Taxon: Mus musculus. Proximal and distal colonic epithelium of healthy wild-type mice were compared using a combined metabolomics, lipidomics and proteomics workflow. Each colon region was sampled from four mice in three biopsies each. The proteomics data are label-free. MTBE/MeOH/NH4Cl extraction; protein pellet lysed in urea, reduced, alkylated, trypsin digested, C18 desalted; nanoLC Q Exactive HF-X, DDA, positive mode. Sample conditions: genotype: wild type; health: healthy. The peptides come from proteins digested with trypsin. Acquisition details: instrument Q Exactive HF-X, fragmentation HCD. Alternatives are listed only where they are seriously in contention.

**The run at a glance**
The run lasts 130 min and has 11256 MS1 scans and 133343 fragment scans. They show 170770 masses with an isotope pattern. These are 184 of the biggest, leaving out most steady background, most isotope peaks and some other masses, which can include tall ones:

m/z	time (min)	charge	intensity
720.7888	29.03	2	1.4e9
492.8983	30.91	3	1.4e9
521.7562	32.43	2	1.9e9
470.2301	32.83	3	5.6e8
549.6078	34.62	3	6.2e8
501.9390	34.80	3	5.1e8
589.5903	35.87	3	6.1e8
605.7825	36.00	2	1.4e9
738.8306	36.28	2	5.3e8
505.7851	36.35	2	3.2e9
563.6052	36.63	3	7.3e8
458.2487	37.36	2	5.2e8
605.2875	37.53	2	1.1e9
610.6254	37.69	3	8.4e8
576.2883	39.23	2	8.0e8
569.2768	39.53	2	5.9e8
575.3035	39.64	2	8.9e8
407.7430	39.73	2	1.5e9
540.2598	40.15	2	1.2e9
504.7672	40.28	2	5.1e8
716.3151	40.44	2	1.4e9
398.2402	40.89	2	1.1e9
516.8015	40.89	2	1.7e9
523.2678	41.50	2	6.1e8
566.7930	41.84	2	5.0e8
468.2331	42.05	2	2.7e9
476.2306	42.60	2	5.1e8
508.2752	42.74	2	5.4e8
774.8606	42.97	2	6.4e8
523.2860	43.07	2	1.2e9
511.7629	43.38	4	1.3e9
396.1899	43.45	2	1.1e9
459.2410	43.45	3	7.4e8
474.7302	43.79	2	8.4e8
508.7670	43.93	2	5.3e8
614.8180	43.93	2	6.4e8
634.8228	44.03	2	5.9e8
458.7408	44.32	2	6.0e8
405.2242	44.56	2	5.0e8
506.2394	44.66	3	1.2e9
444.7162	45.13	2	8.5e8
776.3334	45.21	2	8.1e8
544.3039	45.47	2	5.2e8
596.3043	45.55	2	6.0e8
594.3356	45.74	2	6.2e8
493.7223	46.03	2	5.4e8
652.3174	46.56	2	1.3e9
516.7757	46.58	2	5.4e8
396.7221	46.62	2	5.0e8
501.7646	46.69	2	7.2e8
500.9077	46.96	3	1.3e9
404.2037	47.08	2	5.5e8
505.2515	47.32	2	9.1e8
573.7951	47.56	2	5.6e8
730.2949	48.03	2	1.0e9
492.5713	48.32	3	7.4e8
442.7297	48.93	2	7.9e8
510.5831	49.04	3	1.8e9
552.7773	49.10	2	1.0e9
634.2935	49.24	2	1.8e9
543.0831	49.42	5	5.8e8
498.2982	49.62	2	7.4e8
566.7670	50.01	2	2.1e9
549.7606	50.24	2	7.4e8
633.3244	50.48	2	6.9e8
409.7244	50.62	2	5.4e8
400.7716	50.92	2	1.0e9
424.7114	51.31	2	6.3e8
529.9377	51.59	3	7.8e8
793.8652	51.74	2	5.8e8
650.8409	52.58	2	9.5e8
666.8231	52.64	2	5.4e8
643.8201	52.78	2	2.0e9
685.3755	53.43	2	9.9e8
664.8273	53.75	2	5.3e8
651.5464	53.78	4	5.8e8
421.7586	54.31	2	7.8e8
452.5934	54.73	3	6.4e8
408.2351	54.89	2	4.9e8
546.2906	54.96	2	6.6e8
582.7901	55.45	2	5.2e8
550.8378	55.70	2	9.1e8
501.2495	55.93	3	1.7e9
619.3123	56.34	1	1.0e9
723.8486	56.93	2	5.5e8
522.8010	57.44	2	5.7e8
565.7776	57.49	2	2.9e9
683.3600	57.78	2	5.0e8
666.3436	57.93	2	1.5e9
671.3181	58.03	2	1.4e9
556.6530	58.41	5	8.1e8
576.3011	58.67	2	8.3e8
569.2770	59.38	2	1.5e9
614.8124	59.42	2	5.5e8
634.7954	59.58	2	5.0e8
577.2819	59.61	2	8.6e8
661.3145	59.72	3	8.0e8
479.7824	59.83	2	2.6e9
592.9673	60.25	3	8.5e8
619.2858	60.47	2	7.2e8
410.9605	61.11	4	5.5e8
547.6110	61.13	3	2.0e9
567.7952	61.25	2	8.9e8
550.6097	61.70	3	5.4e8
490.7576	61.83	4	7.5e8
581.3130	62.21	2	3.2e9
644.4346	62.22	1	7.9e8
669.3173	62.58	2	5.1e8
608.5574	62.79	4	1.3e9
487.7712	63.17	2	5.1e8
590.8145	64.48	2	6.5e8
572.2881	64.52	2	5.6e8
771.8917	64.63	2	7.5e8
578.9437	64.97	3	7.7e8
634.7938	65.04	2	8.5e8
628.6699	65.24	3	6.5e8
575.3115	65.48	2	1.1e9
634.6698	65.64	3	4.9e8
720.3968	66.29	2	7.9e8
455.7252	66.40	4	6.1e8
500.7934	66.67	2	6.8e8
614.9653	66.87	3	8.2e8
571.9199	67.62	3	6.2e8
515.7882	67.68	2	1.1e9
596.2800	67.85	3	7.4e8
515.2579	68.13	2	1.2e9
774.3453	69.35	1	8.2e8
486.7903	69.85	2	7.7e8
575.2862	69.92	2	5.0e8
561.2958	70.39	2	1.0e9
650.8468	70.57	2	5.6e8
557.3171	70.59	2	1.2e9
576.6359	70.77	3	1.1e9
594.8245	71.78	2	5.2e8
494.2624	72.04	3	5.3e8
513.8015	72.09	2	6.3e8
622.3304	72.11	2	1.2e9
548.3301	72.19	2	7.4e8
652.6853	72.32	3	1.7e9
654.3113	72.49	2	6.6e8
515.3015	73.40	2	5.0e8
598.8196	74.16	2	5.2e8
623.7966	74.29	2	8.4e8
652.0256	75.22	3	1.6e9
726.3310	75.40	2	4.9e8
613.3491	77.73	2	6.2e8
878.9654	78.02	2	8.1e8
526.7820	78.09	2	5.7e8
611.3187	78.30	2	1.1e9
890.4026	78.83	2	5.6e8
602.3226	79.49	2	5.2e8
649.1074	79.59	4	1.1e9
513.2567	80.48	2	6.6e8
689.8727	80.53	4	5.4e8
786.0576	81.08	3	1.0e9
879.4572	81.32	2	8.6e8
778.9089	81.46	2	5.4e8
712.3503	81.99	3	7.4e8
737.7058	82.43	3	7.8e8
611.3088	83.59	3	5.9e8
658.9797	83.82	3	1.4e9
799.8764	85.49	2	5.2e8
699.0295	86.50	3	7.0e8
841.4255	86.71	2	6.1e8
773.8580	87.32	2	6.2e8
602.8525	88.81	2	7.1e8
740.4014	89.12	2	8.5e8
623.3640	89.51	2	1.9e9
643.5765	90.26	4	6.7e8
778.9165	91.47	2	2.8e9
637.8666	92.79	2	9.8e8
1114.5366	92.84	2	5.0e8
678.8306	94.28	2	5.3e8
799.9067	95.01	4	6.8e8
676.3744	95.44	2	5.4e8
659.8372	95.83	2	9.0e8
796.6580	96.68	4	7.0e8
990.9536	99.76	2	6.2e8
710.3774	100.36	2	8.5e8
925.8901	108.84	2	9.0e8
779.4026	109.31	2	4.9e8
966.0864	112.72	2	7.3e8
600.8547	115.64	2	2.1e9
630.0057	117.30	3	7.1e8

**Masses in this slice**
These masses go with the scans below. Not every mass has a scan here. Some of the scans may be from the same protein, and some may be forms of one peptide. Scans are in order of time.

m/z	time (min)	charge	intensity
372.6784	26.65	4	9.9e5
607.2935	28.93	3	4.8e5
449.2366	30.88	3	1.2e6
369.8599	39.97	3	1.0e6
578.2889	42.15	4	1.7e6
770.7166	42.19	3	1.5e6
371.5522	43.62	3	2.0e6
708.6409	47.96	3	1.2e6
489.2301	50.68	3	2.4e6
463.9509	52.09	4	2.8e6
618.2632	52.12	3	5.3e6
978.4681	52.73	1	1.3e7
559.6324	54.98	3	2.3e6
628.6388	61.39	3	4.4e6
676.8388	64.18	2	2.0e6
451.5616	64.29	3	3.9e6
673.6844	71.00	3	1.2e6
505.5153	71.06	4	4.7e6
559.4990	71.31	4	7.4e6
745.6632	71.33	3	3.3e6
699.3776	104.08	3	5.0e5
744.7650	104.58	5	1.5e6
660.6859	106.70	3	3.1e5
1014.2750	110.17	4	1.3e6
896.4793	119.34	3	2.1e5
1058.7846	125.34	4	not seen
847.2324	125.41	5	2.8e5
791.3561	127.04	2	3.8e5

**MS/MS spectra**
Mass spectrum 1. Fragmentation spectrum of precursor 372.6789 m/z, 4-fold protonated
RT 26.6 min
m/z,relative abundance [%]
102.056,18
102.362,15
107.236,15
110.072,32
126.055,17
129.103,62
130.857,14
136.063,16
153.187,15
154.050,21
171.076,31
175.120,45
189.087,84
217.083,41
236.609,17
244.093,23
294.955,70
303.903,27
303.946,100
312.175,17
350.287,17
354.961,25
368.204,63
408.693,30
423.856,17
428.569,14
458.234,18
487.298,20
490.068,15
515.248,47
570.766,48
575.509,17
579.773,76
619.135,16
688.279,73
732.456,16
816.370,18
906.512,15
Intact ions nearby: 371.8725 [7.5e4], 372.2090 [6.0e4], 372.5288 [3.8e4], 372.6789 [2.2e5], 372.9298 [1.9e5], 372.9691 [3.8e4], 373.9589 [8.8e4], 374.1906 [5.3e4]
Peptide call: LSEENVKSEC(+57.02)HR, very high
Fragment matches: [(175.120, "y_1"), (312.175, "y_2"), (236.609, "y_3^2"), (688.279, "y_5"), (816.370, "y_6"), (408.693, "y_6^2"), (458.234, "y_7^2"), (515.248, "y_8^2"), (579.773, "y_9^2"), (570.766, "y_9-H2O^2"), (102.056, "imm. E"), (110.072, "imm. H")]

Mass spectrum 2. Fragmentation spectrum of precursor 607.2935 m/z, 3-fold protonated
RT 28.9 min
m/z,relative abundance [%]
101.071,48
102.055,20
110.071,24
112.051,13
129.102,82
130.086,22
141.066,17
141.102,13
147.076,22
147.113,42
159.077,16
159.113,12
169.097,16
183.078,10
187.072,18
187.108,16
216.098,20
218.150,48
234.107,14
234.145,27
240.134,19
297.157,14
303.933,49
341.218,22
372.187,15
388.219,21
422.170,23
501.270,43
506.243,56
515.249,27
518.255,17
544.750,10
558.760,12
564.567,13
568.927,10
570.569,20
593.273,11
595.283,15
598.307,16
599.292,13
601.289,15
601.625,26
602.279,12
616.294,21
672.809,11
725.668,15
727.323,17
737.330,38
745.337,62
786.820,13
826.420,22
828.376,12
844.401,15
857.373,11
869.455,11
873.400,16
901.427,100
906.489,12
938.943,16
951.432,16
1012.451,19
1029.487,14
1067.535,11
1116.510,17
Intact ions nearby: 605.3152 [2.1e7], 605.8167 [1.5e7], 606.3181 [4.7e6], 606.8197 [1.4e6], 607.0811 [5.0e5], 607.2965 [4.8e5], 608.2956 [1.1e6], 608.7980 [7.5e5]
Peptide call: (-17.03)-QGGRGPGAASEHQQEISK, high
Fragment matches: [(147.113, "y_1"), (234.145, "y_2"), (869.455, "y_7"), (826.420, "y_16^2"), (593.273, "b_7"), (951.432, "b_11"), (544.750, "b_12^2"), (672.809, "b_14^2"), (737.330, "b_15^2"), (129.102, "y_1-H2O"), (130.086, "y_1-NH3"), (422.170, "b_5-NH3"), (518.255, "b_6-H2O"), (828.376, "b_17-H2O^2"), (141.066, "a_2"), (601.289, "parent-H2O^3"), (601.625, "parent-NH3^3"), (297.157, "int. PGAA"), (101.071, "imm. Q"), (102.055, "imm. E"), (110.071, "imm. H")]

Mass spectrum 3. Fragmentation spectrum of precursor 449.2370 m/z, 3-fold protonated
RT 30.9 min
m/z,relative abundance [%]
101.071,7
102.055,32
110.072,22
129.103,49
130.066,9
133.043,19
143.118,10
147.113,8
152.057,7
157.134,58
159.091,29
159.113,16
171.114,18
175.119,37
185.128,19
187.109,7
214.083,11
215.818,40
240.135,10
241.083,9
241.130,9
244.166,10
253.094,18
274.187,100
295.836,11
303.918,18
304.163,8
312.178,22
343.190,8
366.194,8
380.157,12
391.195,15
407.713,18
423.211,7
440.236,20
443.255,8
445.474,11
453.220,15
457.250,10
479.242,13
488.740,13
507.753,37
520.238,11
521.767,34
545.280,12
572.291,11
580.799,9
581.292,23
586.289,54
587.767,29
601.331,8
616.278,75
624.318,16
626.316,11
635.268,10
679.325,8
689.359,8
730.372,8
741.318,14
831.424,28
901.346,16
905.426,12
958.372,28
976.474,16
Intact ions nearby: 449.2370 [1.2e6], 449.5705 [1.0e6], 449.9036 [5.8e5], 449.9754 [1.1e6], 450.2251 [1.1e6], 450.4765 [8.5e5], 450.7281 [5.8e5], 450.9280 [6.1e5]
Peptide call: ALGSSVTEN(+0.98)NKPK, low; ALGSSVTENN(+0.98)KPK, low
The doubt is over which residue is modified.
Fragment matches under the best match: [(147.113, "y_1"), (244.166, "y_2"), (601.331, "y_5"), (730.372, "y_6"), (831.424, "y_7"), (581.292, "y_11^2"), (185.128, "b_2"), (129.103, "y_1-H2O"), (572.291, "y_11-H2O^2"), (157.134, "a_2"), (102.055, "imm. E")]

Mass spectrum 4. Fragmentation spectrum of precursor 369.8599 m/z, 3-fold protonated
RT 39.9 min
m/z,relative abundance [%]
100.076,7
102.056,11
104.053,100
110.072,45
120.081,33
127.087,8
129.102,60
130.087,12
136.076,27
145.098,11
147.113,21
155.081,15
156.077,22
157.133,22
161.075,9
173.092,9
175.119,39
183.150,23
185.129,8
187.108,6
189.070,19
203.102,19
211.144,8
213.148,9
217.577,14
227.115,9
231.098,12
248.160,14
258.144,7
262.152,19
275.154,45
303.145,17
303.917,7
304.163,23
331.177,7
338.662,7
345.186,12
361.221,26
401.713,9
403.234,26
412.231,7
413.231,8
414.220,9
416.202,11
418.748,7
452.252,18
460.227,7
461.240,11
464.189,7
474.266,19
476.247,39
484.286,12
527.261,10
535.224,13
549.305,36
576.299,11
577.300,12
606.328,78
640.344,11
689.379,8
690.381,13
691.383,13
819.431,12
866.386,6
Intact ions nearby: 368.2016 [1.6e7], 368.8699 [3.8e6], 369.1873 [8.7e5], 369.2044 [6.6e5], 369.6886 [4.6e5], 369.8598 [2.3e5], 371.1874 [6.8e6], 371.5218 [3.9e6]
Peptide call: IKQMMDVSR, very high
Fragment matches: [(175.119, "y_1"), (262.152, "y_2"), (361.221, "y_3"), (476.247, "y_4"), (866.386, "y_7"), (104.053, "imm. M")]

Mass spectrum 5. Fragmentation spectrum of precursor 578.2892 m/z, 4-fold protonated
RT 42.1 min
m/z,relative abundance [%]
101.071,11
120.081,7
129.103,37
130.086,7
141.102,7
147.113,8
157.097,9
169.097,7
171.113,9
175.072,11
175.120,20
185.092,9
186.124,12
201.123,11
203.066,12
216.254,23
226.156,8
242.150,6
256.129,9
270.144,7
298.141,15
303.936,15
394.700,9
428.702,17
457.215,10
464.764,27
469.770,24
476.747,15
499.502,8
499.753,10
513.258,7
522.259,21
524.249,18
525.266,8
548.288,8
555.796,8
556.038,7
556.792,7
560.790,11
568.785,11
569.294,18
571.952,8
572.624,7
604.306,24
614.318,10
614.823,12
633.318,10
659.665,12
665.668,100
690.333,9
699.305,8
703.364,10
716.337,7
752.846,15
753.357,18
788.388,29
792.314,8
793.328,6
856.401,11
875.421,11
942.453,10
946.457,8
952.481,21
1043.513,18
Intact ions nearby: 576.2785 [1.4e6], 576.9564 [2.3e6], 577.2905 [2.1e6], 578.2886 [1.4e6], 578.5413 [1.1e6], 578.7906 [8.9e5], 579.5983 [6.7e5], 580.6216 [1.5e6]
Peptide call: DSLPSGPREEAKPASPSSVQDR, high
Fragment matches: [(175.120, "y_1"), (604.306, "y_5"), (788.388, "y_7"), (394.700, "y_7^2"), (875.421, "y_8"), (946.457, "y_9"), (1043.513, "y_10"), (522.259, "y_10^2"), (633.318, "y_18^3"), (665.668, "y_19^3"), (499.502, "y_19^4"), (703.364, "y_20^3"), (203.066, "b_2"), (513.258, "y_10-H2O^2"), (298.141, "b_3-H2O"), (175.072, "a_2"), (256.129, "int. PAS"), (101.071, "imm. Q"), (499.753, "y_19^4 iso1")]

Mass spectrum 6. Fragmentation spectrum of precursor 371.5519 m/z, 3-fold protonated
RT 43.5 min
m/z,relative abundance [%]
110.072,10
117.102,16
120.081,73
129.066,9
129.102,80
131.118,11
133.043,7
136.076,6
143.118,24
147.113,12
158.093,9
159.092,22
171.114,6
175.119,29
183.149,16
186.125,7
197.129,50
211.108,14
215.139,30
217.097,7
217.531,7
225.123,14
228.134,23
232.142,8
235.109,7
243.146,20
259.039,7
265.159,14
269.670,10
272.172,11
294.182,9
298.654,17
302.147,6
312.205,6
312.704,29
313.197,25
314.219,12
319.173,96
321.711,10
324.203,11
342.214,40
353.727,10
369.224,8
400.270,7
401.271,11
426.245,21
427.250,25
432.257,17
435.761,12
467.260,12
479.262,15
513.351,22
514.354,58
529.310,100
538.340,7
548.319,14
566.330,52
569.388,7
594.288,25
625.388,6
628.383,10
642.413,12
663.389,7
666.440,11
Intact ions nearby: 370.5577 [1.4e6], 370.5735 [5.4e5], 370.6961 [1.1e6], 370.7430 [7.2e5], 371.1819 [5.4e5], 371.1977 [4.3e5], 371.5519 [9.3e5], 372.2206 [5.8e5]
Peptide call: ELGGKVPISGR, very high
Fragment matches: [(175.119, "y_1"), (232.142, "y_2"), (319.173, "y_3"), (432.257, "y_4"), (529.310, "y_5"), (265.159, "y_5^2"), (628.383, "y_6"), (435.761, "y_9^2"), (158.093, "y_1-NH3"), (302.147, "y_3-NH3"), (427.250, "y_9-NH3^2"), (225.123, "b_2-H2O"), (467.260, "b_5-H2O"), (566.330, "b_6-H2O"), (663.389, "b_7-H2O"), (215.139, "a_2"), (228.134, "int. LGG"), (243.146, "int. GGK"), (342.214, "int. GGKV")]

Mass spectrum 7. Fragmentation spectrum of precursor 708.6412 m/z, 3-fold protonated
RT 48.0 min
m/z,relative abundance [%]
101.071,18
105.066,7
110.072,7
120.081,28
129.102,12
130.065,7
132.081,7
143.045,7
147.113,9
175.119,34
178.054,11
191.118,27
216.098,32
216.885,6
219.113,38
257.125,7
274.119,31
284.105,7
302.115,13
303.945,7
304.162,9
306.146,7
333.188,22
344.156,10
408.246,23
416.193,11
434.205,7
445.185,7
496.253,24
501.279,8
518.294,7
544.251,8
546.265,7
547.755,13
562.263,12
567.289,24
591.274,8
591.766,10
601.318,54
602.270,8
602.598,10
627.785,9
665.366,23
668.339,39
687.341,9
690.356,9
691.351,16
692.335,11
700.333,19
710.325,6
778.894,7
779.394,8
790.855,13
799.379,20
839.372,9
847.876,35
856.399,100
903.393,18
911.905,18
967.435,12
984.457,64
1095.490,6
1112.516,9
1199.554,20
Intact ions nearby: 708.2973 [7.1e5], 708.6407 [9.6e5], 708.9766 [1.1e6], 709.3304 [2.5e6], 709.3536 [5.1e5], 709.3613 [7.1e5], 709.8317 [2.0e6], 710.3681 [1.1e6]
Peptide call: DWQNYYYHHQQDRDR, high
Fragment matches: [(175.119, "y_1"), (546.265, "y_8^2"), (627.785, "y_9^2"), (790.855, "y_11^2"), (847.876, "y_12^2"), (911.905, "y_13^2"), (302.115, "b_2"), (544.251, "y_4-NH3"), (799.379, "y_6-H2O"), (903.393, "y_13-NH3^2"), (284.105, "b_2-H2O"), (274.119, "a_2"), (101.071, "imm. Q"), (110.072, "imm. H")]
Likely co-fragmented peptide: FASQQGMTAYGTR, charge 2, m/z 709.33; its peaks: b_2 219.113, b_3 306.146, y_3 333.188, b_4 434.205, y_4 496.253, b_5 562.263, y_5 567.289, y_6 668.339, y_8 856.399, y_9 984.457, y_10 1112.516, y_11 1199.554

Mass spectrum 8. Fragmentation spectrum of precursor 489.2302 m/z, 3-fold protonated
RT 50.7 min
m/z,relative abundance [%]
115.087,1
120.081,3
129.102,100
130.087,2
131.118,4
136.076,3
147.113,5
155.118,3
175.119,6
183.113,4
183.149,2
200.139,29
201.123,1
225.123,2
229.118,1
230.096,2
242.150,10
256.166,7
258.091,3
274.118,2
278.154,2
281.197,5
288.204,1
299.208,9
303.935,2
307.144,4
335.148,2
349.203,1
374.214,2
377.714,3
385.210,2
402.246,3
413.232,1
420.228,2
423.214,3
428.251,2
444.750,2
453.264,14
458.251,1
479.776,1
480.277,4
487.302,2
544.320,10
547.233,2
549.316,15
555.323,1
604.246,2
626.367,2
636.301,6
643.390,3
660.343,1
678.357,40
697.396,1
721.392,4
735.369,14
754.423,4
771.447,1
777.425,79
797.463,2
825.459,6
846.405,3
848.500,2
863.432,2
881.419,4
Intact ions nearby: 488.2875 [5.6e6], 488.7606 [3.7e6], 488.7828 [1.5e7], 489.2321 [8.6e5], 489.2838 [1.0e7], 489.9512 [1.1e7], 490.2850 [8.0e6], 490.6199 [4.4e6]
Peptide call: GKALEDFTGPDC(+57.02)R, low
Fragment matches: [(175.119, "y_1"), (335.148, "y_2"), (547.233, "y_4"), (274.118, "y_4^2"), (604.246, "y_5"), (120.081, "b_3-H2O^2"), (423.214, "b_8-NH3^2")]
Likely co-fragmented peptide: TRPTVAAGAVGLAQR, charge 3, m/z 489.95; its peaks: y_3 374.214, y_5 544.320, b_5 555.323, y_6 643.390, b_7 697.396, b_8 754.423, y_8 771.447, b_9 825.459

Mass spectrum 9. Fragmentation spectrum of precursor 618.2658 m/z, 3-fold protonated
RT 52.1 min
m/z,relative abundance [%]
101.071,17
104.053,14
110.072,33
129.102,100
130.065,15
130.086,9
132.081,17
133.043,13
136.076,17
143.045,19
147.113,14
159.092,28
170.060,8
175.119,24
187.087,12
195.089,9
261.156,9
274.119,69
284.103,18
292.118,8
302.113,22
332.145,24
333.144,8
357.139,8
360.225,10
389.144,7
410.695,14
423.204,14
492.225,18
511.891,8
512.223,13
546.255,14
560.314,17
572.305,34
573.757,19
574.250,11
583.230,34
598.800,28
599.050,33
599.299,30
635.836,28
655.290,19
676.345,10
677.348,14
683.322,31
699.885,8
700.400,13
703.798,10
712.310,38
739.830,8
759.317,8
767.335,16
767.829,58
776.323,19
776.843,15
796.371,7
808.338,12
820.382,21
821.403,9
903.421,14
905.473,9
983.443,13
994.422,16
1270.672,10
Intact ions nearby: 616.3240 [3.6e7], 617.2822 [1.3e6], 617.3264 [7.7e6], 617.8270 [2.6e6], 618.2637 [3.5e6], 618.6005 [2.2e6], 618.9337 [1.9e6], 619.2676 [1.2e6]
Against scan 7, this peptide measures about 271.13 Da lighter. The peaks in common include scan 7's b_2 and y_1. Moved by the same mass, divided by the ion's charge: scan 7's y_8^2 to 410.695 (y_6^2 here), y_9^2 to 492.225 (y_7^2 here), y_11^2 to 655.290 (y_9^2 here), y_12^2 to 712.310 (y_10^2 here).
Peptide call: DWQNYYYHHQQDR, very high
Fragment matches: [(175.119, "y_1"), (683.322, "y_5"), (820.382, "y_6"), (410.695, "y_6^2"), (983.443, "y_7"), (492.225, "y_7^2"), (573.757, "y_8^2"), (655.290, "y_9^2"), (712.310, "y_10^2"), (302.113, "b_2"), (703.798, "y_10-NH3^2"), (767.335, "y_11-H2O^2"), (767.829, "y_11-NH3^2"), (284.103, "b_2-H2O"), (274.119, "a_2"), (101.071, "imm. Q"), (110.072, "imm. H"), (136.076, "imm. Y"), (159.092, "imm. W")]

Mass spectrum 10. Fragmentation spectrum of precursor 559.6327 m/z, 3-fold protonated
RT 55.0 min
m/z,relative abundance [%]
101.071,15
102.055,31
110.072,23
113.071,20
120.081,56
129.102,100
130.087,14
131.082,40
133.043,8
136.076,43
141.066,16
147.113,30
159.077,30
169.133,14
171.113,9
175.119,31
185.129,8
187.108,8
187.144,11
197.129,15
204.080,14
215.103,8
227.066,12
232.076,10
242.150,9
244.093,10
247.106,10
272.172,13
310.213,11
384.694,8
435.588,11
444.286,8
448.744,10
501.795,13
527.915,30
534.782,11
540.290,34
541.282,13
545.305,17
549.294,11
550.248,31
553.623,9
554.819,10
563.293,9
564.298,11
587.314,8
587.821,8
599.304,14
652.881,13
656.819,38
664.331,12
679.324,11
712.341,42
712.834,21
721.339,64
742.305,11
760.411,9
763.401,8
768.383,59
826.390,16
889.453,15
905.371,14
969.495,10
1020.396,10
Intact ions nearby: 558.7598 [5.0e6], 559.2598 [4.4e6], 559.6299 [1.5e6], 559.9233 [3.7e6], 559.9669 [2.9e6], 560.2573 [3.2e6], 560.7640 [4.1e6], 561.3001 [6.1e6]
Peptide call: QDEPVIVKPMPGRPN, high
Fragment matches: [(540.290, "y_5"), (768.383, "y_7"), (384.694, "y_7^2"), (448.744, "y_8^2"), (554.819, "y_10^2"), (652.881, "y_12^2"), (435.588, "y_12^3"), (244.093, "b_2"), (227.066, "b_2-NH3"), (664.331, "b_6-H2O"), (763.401, "b_7-H2O"), (101.071, "a_1"), (553.623, "parent-H2O^3"), (102.055, "imm. E")]

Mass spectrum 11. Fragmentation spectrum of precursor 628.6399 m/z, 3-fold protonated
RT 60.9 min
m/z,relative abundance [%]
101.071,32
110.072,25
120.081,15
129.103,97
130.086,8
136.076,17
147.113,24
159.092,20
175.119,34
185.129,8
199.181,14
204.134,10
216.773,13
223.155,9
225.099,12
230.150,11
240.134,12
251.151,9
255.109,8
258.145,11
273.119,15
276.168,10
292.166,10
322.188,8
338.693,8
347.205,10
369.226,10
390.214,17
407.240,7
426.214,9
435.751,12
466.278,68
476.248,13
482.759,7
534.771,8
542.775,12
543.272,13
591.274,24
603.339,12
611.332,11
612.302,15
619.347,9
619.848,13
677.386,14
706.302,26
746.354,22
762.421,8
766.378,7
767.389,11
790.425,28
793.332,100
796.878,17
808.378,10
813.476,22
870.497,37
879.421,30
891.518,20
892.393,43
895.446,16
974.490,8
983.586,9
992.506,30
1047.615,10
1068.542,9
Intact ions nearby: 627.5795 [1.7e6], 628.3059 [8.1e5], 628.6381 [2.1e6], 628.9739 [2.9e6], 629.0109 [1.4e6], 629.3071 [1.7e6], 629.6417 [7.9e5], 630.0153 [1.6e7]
Peptide call: TKFGSTADALVSDDEATR, very high
Fragment matches: [(175.119, "y_1"), (276.168, "y_2"), (347.205, "y_3"), (476.248, "y_4"), (591.274, "y_5"), (706.302, "y_6"), (793.332, "y_7"), (230.150, "b_2"), (808.378, "b_8"), (879.421, "b_9"), (992.506, "b_10"), (974.490, "b_10-H2O"), (120.081, "imm. F")]

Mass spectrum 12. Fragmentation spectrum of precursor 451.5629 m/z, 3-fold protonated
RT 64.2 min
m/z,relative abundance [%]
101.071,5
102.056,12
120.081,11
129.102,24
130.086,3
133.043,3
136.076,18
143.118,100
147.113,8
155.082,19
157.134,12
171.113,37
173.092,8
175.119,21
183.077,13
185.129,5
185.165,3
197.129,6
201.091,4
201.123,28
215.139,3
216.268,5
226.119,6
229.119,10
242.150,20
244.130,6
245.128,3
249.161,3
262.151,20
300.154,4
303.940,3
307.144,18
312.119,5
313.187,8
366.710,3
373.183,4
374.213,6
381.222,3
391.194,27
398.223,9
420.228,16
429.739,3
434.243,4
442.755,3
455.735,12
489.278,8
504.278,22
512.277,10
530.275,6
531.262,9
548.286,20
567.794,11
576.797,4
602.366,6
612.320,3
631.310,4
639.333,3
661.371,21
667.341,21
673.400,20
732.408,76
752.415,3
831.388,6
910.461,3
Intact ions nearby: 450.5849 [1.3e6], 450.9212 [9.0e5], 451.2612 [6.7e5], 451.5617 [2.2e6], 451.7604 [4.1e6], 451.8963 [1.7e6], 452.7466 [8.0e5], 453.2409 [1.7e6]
Peptide call: EAELDKYLESR, very high
Fragment matches: [(175.119, "y_1"), (262.151, "y_2"), (391.194, "y_3"), (504.278, "y_4"), (667.341, "y_5"), (398.223, "y_6^2"), (910.461, "y_7"), (455.735, "y_7^2"), (512.277, "y_8^2"), (576.797, "y_9^2"), (612.320, "y_10^2"), (373.183, "y_3-H2O"), (244.130, "y_4-NH3^2"), (567.794, "y_9-H2O^2"), (183.077, "b_2-H2O"), (312.119, "b_3-H2O"), (831.388, "b_7-H2O"), (102.056, "a_1"), (173.092, "a_2"), (136.076, "imm. Y")]

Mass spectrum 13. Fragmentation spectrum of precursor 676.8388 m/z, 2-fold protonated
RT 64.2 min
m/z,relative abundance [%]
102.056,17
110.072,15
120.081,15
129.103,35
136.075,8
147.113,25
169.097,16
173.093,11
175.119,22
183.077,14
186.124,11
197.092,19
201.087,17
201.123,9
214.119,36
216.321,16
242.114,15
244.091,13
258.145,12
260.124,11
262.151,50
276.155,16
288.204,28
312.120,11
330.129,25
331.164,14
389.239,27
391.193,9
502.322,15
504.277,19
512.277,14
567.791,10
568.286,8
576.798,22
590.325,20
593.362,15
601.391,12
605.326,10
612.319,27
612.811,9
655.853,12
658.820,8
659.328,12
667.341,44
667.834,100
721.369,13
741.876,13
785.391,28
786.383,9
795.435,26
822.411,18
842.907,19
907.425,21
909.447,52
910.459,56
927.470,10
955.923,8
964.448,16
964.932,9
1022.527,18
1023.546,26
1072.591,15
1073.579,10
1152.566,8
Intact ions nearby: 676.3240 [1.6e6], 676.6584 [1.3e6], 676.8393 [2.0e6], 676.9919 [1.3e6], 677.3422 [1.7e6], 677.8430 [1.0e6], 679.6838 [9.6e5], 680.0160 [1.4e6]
The same neutral mass as scan 12, in a different charge state and at about the same time. Shared peaks include that scan's y_2, y_3, y_4, y_5, y_7, y_8^2, y_9^2 and y_10^2.
Peptide call: EAELDKYLESR, very high
Fragment matches: [(175.119, "y_1"), (262.151, "y_2"), (391.193, "y_3"), (504.277, "y_4"), (667.341, "y_5"), (795.435, "y_6"), (910.459, "y_7"), (1023.546, "y_8"), (512.277, "y_8^2"), (576.798, "y_9^2"), (612.319, "y_10^2"), (201.087, "b_2"), (330.129, "b_3"), (567.791, "y_9-H2O^2"), (568.286, "y_9-NH3^2"), (183.077, "b_2-H2O"), (312.120, "b_3-H2O"), (102.056, "a_1"), (173.093, "a_2"), (667.834, "parent-H2O^2"), (136.075, "imm. Y")]
Likely co-fragmented peptide: VNEDSGDTHGEDAVVILEK, charge 3, m/z 676.32; its peaks: y_1 147.113, b_2 214.119, y_2 276.155, y_3 389.239, y_4 502.322, y_5 601.391, y_10 1072.591

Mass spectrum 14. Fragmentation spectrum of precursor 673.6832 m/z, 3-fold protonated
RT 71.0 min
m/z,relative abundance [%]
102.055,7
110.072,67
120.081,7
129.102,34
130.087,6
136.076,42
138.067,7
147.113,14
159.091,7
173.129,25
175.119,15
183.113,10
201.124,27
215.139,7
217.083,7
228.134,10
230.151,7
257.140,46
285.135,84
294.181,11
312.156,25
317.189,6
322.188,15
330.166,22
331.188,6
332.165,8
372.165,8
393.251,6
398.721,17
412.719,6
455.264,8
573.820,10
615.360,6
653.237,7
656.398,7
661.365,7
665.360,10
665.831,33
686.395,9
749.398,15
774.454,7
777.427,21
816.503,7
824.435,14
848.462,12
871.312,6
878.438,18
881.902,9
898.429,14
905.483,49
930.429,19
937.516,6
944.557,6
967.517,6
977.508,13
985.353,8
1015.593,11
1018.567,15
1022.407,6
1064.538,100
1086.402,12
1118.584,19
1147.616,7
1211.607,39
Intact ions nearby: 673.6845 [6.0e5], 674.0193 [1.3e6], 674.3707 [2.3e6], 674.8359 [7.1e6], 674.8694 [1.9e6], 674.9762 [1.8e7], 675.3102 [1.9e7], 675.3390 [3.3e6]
Peptide call: INMAHLC(+57.02)VIGSHAVNGVAR, high
Fragment matches: [(175.119, "y_1"), (615.360, "y_6"), (686.395, "y_7"), (967.517, "y_10"), (228.134, "b_2"), (332.165, "b_6-NH3^2"), (878.438, "b_17-H2O^2"), (110.072, "imm. H")]

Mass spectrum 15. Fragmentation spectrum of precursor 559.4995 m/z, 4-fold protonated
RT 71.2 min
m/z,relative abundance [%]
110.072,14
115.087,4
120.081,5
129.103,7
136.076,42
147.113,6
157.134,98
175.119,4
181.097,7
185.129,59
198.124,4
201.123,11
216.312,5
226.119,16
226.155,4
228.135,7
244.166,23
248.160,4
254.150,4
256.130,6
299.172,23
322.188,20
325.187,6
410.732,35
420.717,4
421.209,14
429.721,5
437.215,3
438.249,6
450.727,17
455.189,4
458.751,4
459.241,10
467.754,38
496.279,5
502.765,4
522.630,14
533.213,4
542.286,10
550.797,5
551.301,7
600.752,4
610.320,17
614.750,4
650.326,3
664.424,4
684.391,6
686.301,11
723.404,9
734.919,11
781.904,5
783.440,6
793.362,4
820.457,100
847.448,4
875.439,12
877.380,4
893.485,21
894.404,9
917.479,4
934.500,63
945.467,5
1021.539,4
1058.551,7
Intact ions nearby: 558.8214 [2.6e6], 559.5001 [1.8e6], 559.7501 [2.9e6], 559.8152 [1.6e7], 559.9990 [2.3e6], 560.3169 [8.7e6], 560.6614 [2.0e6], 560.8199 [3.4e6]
Peptide call: YC(+57.02)C(+57.02)EHLLDHITNNQDFR, high
Fragment matches: [(175.119, "y_1"), (322.188, "y_2"), (437.215, "y_3"), (793.362, "y_6"), (894.404, "y_7"), (614.750, "b_9^2"), (877.380, "y_7-NH3"), (110.072, "imm. H"), (120.081, "imm. F"), (136.076, "imm. Y")]

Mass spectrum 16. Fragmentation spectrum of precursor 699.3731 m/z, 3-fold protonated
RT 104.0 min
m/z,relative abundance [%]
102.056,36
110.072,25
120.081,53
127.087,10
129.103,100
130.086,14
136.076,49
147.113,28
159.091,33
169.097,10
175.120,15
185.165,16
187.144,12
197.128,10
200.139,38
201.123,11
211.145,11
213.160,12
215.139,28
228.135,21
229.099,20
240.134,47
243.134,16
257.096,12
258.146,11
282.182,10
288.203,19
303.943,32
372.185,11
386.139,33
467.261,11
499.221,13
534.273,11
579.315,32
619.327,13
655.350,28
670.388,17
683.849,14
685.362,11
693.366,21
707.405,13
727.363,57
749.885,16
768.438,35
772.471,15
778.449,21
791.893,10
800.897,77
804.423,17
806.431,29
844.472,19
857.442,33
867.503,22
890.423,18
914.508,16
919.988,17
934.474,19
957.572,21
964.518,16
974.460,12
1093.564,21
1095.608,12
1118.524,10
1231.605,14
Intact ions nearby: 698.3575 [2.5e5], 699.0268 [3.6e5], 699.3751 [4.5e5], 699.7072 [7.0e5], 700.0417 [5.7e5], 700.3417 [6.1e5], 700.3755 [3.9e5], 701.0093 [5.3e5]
Peptide call: EKNILEYLEWAKPFTSK, very high
Fragment matches: [(147.113, "y_1"), (579.315, "y_5"), (707.405, "y_6"), (778.449, "y_7"), (964.518, "y_8"), (1093.564, "y_9"), (685.362, "y_11^2"), (749.885, "y_12^2"), (806.431, "y_13^2"), (919.988, "y_15^2"), (258.146, "b_2"), (372.185, "b_3"), (129.103, "y_1-H2O"), (130.086, "y_1-NH3"), (240.134, "b_2-H2O"), (467.261, "b_4-H2O"), (102.056, "a_1"), (693.366, "parent-H2O^3"), (120.081, "imm. F"), (136.076, "imm. Y"), (159.091, "imm. W")]

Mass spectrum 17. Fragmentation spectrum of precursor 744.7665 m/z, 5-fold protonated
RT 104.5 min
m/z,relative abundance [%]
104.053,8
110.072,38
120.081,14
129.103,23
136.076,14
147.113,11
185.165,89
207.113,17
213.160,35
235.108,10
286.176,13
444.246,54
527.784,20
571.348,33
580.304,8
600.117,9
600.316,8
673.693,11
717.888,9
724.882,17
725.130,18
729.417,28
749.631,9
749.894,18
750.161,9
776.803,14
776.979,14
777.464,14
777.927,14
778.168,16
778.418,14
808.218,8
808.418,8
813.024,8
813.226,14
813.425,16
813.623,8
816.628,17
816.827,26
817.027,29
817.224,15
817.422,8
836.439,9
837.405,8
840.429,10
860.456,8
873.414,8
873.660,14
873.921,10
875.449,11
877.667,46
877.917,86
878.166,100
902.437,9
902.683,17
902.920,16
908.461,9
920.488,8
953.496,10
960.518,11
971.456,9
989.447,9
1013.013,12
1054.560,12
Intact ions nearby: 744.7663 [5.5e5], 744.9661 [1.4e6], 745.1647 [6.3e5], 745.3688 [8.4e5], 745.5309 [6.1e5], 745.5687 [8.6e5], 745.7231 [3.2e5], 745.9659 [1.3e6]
Peptide call: LVYADTIKDLLTHC(+57.02)VIQDDLDKDC(+57.02)SNMVPAEK, low
Fragment matches: [(147.113, "y_1"), (444.246, "y_4"), (989.447, "y_17^2"), (213.160, "b_2"), (129.103, "y_1-H2O"), (813.425, "b_14-H2O^2"), (185.165, "a_2"), (104.053, "imm. M"), (110.072, "imm. H"), (136.076, "imm. Y")]

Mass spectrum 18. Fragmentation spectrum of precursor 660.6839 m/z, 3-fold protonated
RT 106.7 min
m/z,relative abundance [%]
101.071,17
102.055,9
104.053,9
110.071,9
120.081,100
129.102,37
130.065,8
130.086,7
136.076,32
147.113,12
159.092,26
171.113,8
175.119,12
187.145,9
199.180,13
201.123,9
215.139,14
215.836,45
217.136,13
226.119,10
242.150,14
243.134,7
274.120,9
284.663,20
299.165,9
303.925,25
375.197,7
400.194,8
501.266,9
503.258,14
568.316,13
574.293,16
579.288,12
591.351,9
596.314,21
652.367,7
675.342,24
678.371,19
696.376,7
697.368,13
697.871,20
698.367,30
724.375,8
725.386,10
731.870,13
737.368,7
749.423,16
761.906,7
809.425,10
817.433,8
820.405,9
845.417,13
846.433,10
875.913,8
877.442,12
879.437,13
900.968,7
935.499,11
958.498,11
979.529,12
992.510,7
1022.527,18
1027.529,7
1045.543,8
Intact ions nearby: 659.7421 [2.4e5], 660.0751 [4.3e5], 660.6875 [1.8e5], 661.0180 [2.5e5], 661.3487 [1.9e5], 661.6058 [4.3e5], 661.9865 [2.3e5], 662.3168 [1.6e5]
Peptide call: ERNVAQFLSWASPFVTK, very high
Fragment matches: [(147.113, "y_1"), (591.351, "y_5"), (678.371, "y_6"), (749.423, "y_7"), (935.499, "y_8"), (1022.527, "y_9"), (568.316, "y_10^2"), (400.194, "b_3"), (698.367, "b_6"), (845.417, "b_7"), (958.498, "b_8"), (1045.543, "b_9"), (129.102, "y_1-H2O"), (130.086, "y_1-NH3"), (503.258, "y_9-NH3^2"), (697.368, "y_12-NH3^2"), (1027.529, "b_9-H2O"), (102.055, "a_1"), (817.433, "a_7"), (101.071, "imm. Q"), (120.081, "imm. F"), (159.092, "imm. W"), (697.871, "y_12-NH3^2 iso1")]
Likely co-fragmented peptide: ELYIDPSKVHNLLQLGFTAQEAR, charge 4, m/z 661.35; its peaks: y_1 175.119, b_2 243.134, y_3 375.197, y_5 574.293, y_6 675.342, y_8 879.437, y_9 992.510

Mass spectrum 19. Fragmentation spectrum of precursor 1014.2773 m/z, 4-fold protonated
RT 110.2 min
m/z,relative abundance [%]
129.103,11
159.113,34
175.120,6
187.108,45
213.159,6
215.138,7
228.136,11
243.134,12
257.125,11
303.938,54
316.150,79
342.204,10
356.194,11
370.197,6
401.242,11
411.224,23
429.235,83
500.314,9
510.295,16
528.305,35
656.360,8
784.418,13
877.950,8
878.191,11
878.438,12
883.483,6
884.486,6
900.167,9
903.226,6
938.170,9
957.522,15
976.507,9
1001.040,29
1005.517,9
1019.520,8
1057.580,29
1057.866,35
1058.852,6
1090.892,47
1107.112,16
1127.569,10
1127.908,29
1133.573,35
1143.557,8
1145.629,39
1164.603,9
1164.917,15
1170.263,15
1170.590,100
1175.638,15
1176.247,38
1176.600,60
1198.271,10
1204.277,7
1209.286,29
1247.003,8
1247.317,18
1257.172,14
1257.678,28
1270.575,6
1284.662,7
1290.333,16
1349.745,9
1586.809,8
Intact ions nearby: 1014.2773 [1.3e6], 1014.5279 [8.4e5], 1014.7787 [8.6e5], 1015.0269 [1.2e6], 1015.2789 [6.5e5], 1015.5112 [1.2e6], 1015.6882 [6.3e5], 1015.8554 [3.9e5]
Peptide call: SVELVQQVDEDDAIYHVISPALSGNTKPQDFVILASR, very high
Fragment matches: [(175.120, "y_1"), (1145.629, "y_10"), (957.522, "y_18^2"), (1001.040, "y_19^2"), (1057.580, "y_20^2"), (1107.112, "y_21^2"), (1175.638, "y_22^2"), (1257.172, "y_23^2"), (938.170, "y_26^3"), (976.507, "y_27^3"), (1019.520, "y_28^3"), (1057.866, "y_29^3"), (1090.892, "y_30^3"), (1133.573, "y_31^3"), (1176.247, "y_32^3"), (1209.286, "y_33^3"), (1247.003, "y_34^3"), (187.108, "b_2"), (316.150, "b_3"), (429.235, "b_4"), (528.305, "b_5"), (656.360, "b_6"), (784.418, "b_7"), (883.483, "b_8"), (1127.569, "b_10"), (411.224, "b_4-H2O"), (510.295, "b_5-H2O"), (159.113, "a_2"), (213.159, "int. LV"), (215.138, "int. EL-CO"), (243.134, "int. EL"), (257.125, "int. QQ"), (342.204, "int. VEL"), (356.194, "int. VQQ"), (884.486, "b_8 iso1"), (1257.678, "y_23^2 iso1")]

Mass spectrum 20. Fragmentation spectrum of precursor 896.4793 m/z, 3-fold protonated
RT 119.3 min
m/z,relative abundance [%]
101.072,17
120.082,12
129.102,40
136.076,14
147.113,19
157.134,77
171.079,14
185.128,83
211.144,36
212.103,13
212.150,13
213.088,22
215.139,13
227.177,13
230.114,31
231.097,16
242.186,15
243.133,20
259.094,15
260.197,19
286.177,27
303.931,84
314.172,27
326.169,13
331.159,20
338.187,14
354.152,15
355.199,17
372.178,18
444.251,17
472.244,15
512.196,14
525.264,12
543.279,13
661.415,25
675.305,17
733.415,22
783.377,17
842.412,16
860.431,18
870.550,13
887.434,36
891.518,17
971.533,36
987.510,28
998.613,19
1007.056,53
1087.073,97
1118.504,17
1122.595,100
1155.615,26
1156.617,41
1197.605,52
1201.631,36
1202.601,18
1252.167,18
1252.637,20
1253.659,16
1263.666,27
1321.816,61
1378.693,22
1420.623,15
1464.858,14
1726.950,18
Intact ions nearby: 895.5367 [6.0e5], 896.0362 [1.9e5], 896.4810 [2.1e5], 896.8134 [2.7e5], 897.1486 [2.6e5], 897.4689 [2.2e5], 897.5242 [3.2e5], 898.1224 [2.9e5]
Peptide call: ALTSAAC(+57.02)AC(+57.02)SALQVEVDRLQALVLK, high
Fragment matches: [(147.113, "y_1"), (260.197, "y_2"), (891.518, "y_16^2"), (971.533, "y_17^2"), (1007.056, "y_18^2"), (1087.073, "y_19^2"), (1122.595, "y_20^2"), (1201.631, "y_22^2"), (1252.167, "y_23^2"), (185.128, "b_2"), (286.177, "b_3"), (444.251, "b_5"), (675.305, "b_7"), (129.102, "y_1-H2O"), (242.186, "y_2-H2O"), (355.199, "b_4-H2O"), (157.134, "a_2"), (212.103, "int. SAA-H2O"), (230.114, "int. SAA"), (331.159, "int. TSAA"), (101.072, "imm. Q")]

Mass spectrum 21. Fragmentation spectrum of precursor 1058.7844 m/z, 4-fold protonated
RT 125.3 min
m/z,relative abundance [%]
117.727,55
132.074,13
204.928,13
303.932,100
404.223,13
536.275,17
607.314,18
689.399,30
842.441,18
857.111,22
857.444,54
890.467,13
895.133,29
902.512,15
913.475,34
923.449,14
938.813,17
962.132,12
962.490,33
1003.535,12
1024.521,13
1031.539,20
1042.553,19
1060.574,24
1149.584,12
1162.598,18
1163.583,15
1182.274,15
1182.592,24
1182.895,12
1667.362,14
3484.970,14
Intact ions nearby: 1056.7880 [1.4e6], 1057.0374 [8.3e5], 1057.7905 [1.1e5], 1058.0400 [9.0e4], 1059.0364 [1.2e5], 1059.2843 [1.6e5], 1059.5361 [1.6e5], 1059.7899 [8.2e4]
Peptide call: TRVESVELVLPPHANHQGNTFGGQIMAWMENVATIAASR, low
Fragment matches: [(404.223, "y_4"), (689.399, "y_7"), (902.512, "y_9"), (1031.539, "y_10"), (1162.598, "y_11"), (890.467, "b_16^2"), (857.111, "b_24^3"), (857.444, "b_24^3 iso1")]

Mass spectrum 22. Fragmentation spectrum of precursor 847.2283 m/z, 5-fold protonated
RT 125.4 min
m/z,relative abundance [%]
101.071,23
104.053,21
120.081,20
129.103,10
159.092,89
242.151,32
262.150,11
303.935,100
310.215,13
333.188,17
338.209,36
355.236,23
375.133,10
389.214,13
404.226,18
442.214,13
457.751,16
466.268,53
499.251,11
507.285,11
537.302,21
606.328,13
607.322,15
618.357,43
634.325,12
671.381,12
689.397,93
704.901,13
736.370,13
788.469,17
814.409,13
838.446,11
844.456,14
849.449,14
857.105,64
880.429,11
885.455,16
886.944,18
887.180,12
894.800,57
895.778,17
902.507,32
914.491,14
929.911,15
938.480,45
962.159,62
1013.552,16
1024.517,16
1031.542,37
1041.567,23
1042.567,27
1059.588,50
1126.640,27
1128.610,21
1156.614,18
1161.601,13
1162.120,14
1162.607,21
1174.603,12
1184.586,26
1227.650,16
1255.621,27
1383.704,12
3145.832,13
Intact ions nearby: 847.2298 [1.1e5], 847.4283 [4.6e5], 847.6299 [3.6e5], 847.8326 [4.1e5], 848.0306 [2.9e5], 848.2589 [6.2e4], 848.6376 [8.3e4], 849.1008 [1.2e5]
Peptide call: TRVESVELVLPPHANHQGNTFGGQIMAWMENVATIAASR, high
Fragment matches: [(262.150, "y_2"), (333.188, "y_3"), (404.226, "y_4"), (618.357, "y_6"), (689.397, "y_7"), (788.469, "y_8"), (902.507, "y_9"), (1031.542, "y_10"), (1162.607, "y_11"), (914.491, "b_8"), (457.751, "b_8^2"), (1013.552, "b_9"), (507.285, "b_9^2"), (1126.640, "b_10"), (814.409, "b_23^3"), (857.105, "b_24^3"), (894.800, "b_25^3"), (938.480, "b_26^3"), (962.159, "b_27^3"), (671.381, "y_7-H2O"), (242.151, "int. QI"), (310.215, "int. VLP"), (375.133, "int. MEN"), (101.071, "imm. Q"), (104.053, "imm. M"), (120.081, "imm. F"), (159.092, "imm. W")]

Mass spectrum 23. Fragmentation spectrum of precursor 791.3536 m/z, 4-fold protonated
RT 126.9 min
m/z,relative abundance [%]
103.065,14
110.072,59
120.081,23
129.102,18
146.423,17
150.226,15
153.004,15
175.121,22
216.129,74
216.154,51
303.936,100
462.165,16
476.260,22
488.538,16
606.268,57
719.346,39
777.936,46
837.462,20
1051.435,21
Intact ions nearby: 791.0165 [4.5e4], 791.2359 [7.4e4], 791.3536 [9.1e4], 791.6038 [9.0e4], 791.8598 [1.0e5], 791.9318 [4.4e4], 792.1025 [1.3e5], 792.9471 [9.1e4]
Peptide call: unidentified

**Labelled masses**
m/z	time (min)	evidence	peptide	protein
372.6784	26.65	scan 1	LSEENVKSEC(+57.02)HR	Mia3
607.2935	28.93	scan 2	(-17.03)-QGGRGPGAASEHQQEISK	Cdc42bpb
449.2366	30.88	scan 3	ALGSSVTEN(+0.98)NKPK (site uncertain)	Mia3
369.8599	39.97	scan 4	IKQMMDVSR	Mia3
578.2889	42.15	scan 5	DSLPSGPREEAKPASPSSVQDR	Mia3
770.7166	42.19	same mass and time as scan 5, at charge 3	DSLPSGPREEAKPASPSSVQDR	Mia3
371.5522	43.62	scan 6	ELGGKVPISGR	Mia3
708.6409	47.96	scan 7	DWQNYYYHHQQDRDR	Hnrnpul2
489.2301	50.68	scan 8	GKALEDFTGPDC(+57.02)R (uncertain)	Mia3, if the peptide is right
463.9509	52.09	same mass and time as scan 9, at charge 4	DWQNYYYHHQQDR	Hnrnpul2
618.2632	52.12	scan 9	DWQNYYYHHQQDR	Hnrnpul2
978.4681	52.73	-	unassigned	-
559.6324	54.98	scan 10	QDEPVIVKPMPGRPN	Mia3
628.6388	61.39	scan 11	TKFGSTADALVSDDEATR	Mia3
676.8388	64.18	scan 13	EAELDKYLESR	Ppm1a
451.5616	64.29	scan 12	EAELDKYLESR	Ppm1a
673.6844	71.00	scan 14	INMAHLC(+57.02)VIGSHAVNGVAR	Pygb
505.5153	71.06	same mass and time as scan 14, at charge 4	INMAHLC(+57.02)VIGSHAVNGVAR	Pygb
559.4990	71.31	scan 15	YC(+57.02)C(+57.02)EHLLDHITNNQDFR	Ppm1a
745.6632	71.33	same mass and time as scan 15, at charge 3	YC(+57.02)C(+57.02)EHLLDHITNNQDFR	Ppm1a
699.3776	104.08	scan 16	EKNILEYLEWAKPFTSK	Cdc42bpa
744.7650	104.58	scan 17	LVYADTIKDLLTHC(+57.02)VIQDDLDKDC(+57.02)SNMVPAEK (uncertain)	Acot11, if the peptide is right
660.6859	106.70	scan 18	ERNVAQFLSWASPFVTK	Cdc42bpg
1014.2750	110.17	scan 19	SVELVQQVDEDDAIYHVISPALSGNTKPQDFVILASR	Acot11
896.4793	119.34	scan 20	ALTSAAC(+57.02)AC(+57.02)SALQVEVDRLQALVLK	Nek9
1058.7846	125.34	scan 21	TRVESVELVLPPHANHQGNTFGGQIMAWMENVATIAASR (uncertain)	Acot11, if the peptide is right
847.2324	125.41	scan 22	TRVESVELVLPPHANHQGNTFGGQIMAWMENVATIAASR	Acot11
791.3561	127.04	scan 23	unassigned	-

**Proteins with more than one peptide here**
- Scans 1, 3, 4, 5, 6, 10 and 11: 7 peptides of Transport and Golgi organization protein 1 homolog (Mia3, Q8BI84). These scans cover residues 279-296, 546-558, 620-630, 1364-1375, 1478-1486, 1664-1678 and 1901-1922 of its 1930 residues. Scan 8 may belong here too.
- Scans 7 and 9: 2 peptides of Heterogeneous nuclear ribonucleoprotein U-like protein 2 (Hnrnpul2, Q00PI9). These scans cover residues 719-733 of its 745 residues.
- Scans 12, 13 and 15: 2 peptides of Protein phosphatase 1A (Ppm1a, P49443). These scans cover residues 70-86 and 305-315 of its 382 residues.
- Scans 19 and 22: 2 peptides of Acyl-coenzyme A thioesterase 11 (Acot11, Q8VHQ9). These scans cover residues 219-257 and 458-494 of its 594 residues. Scans 17 and 21 may belong here too.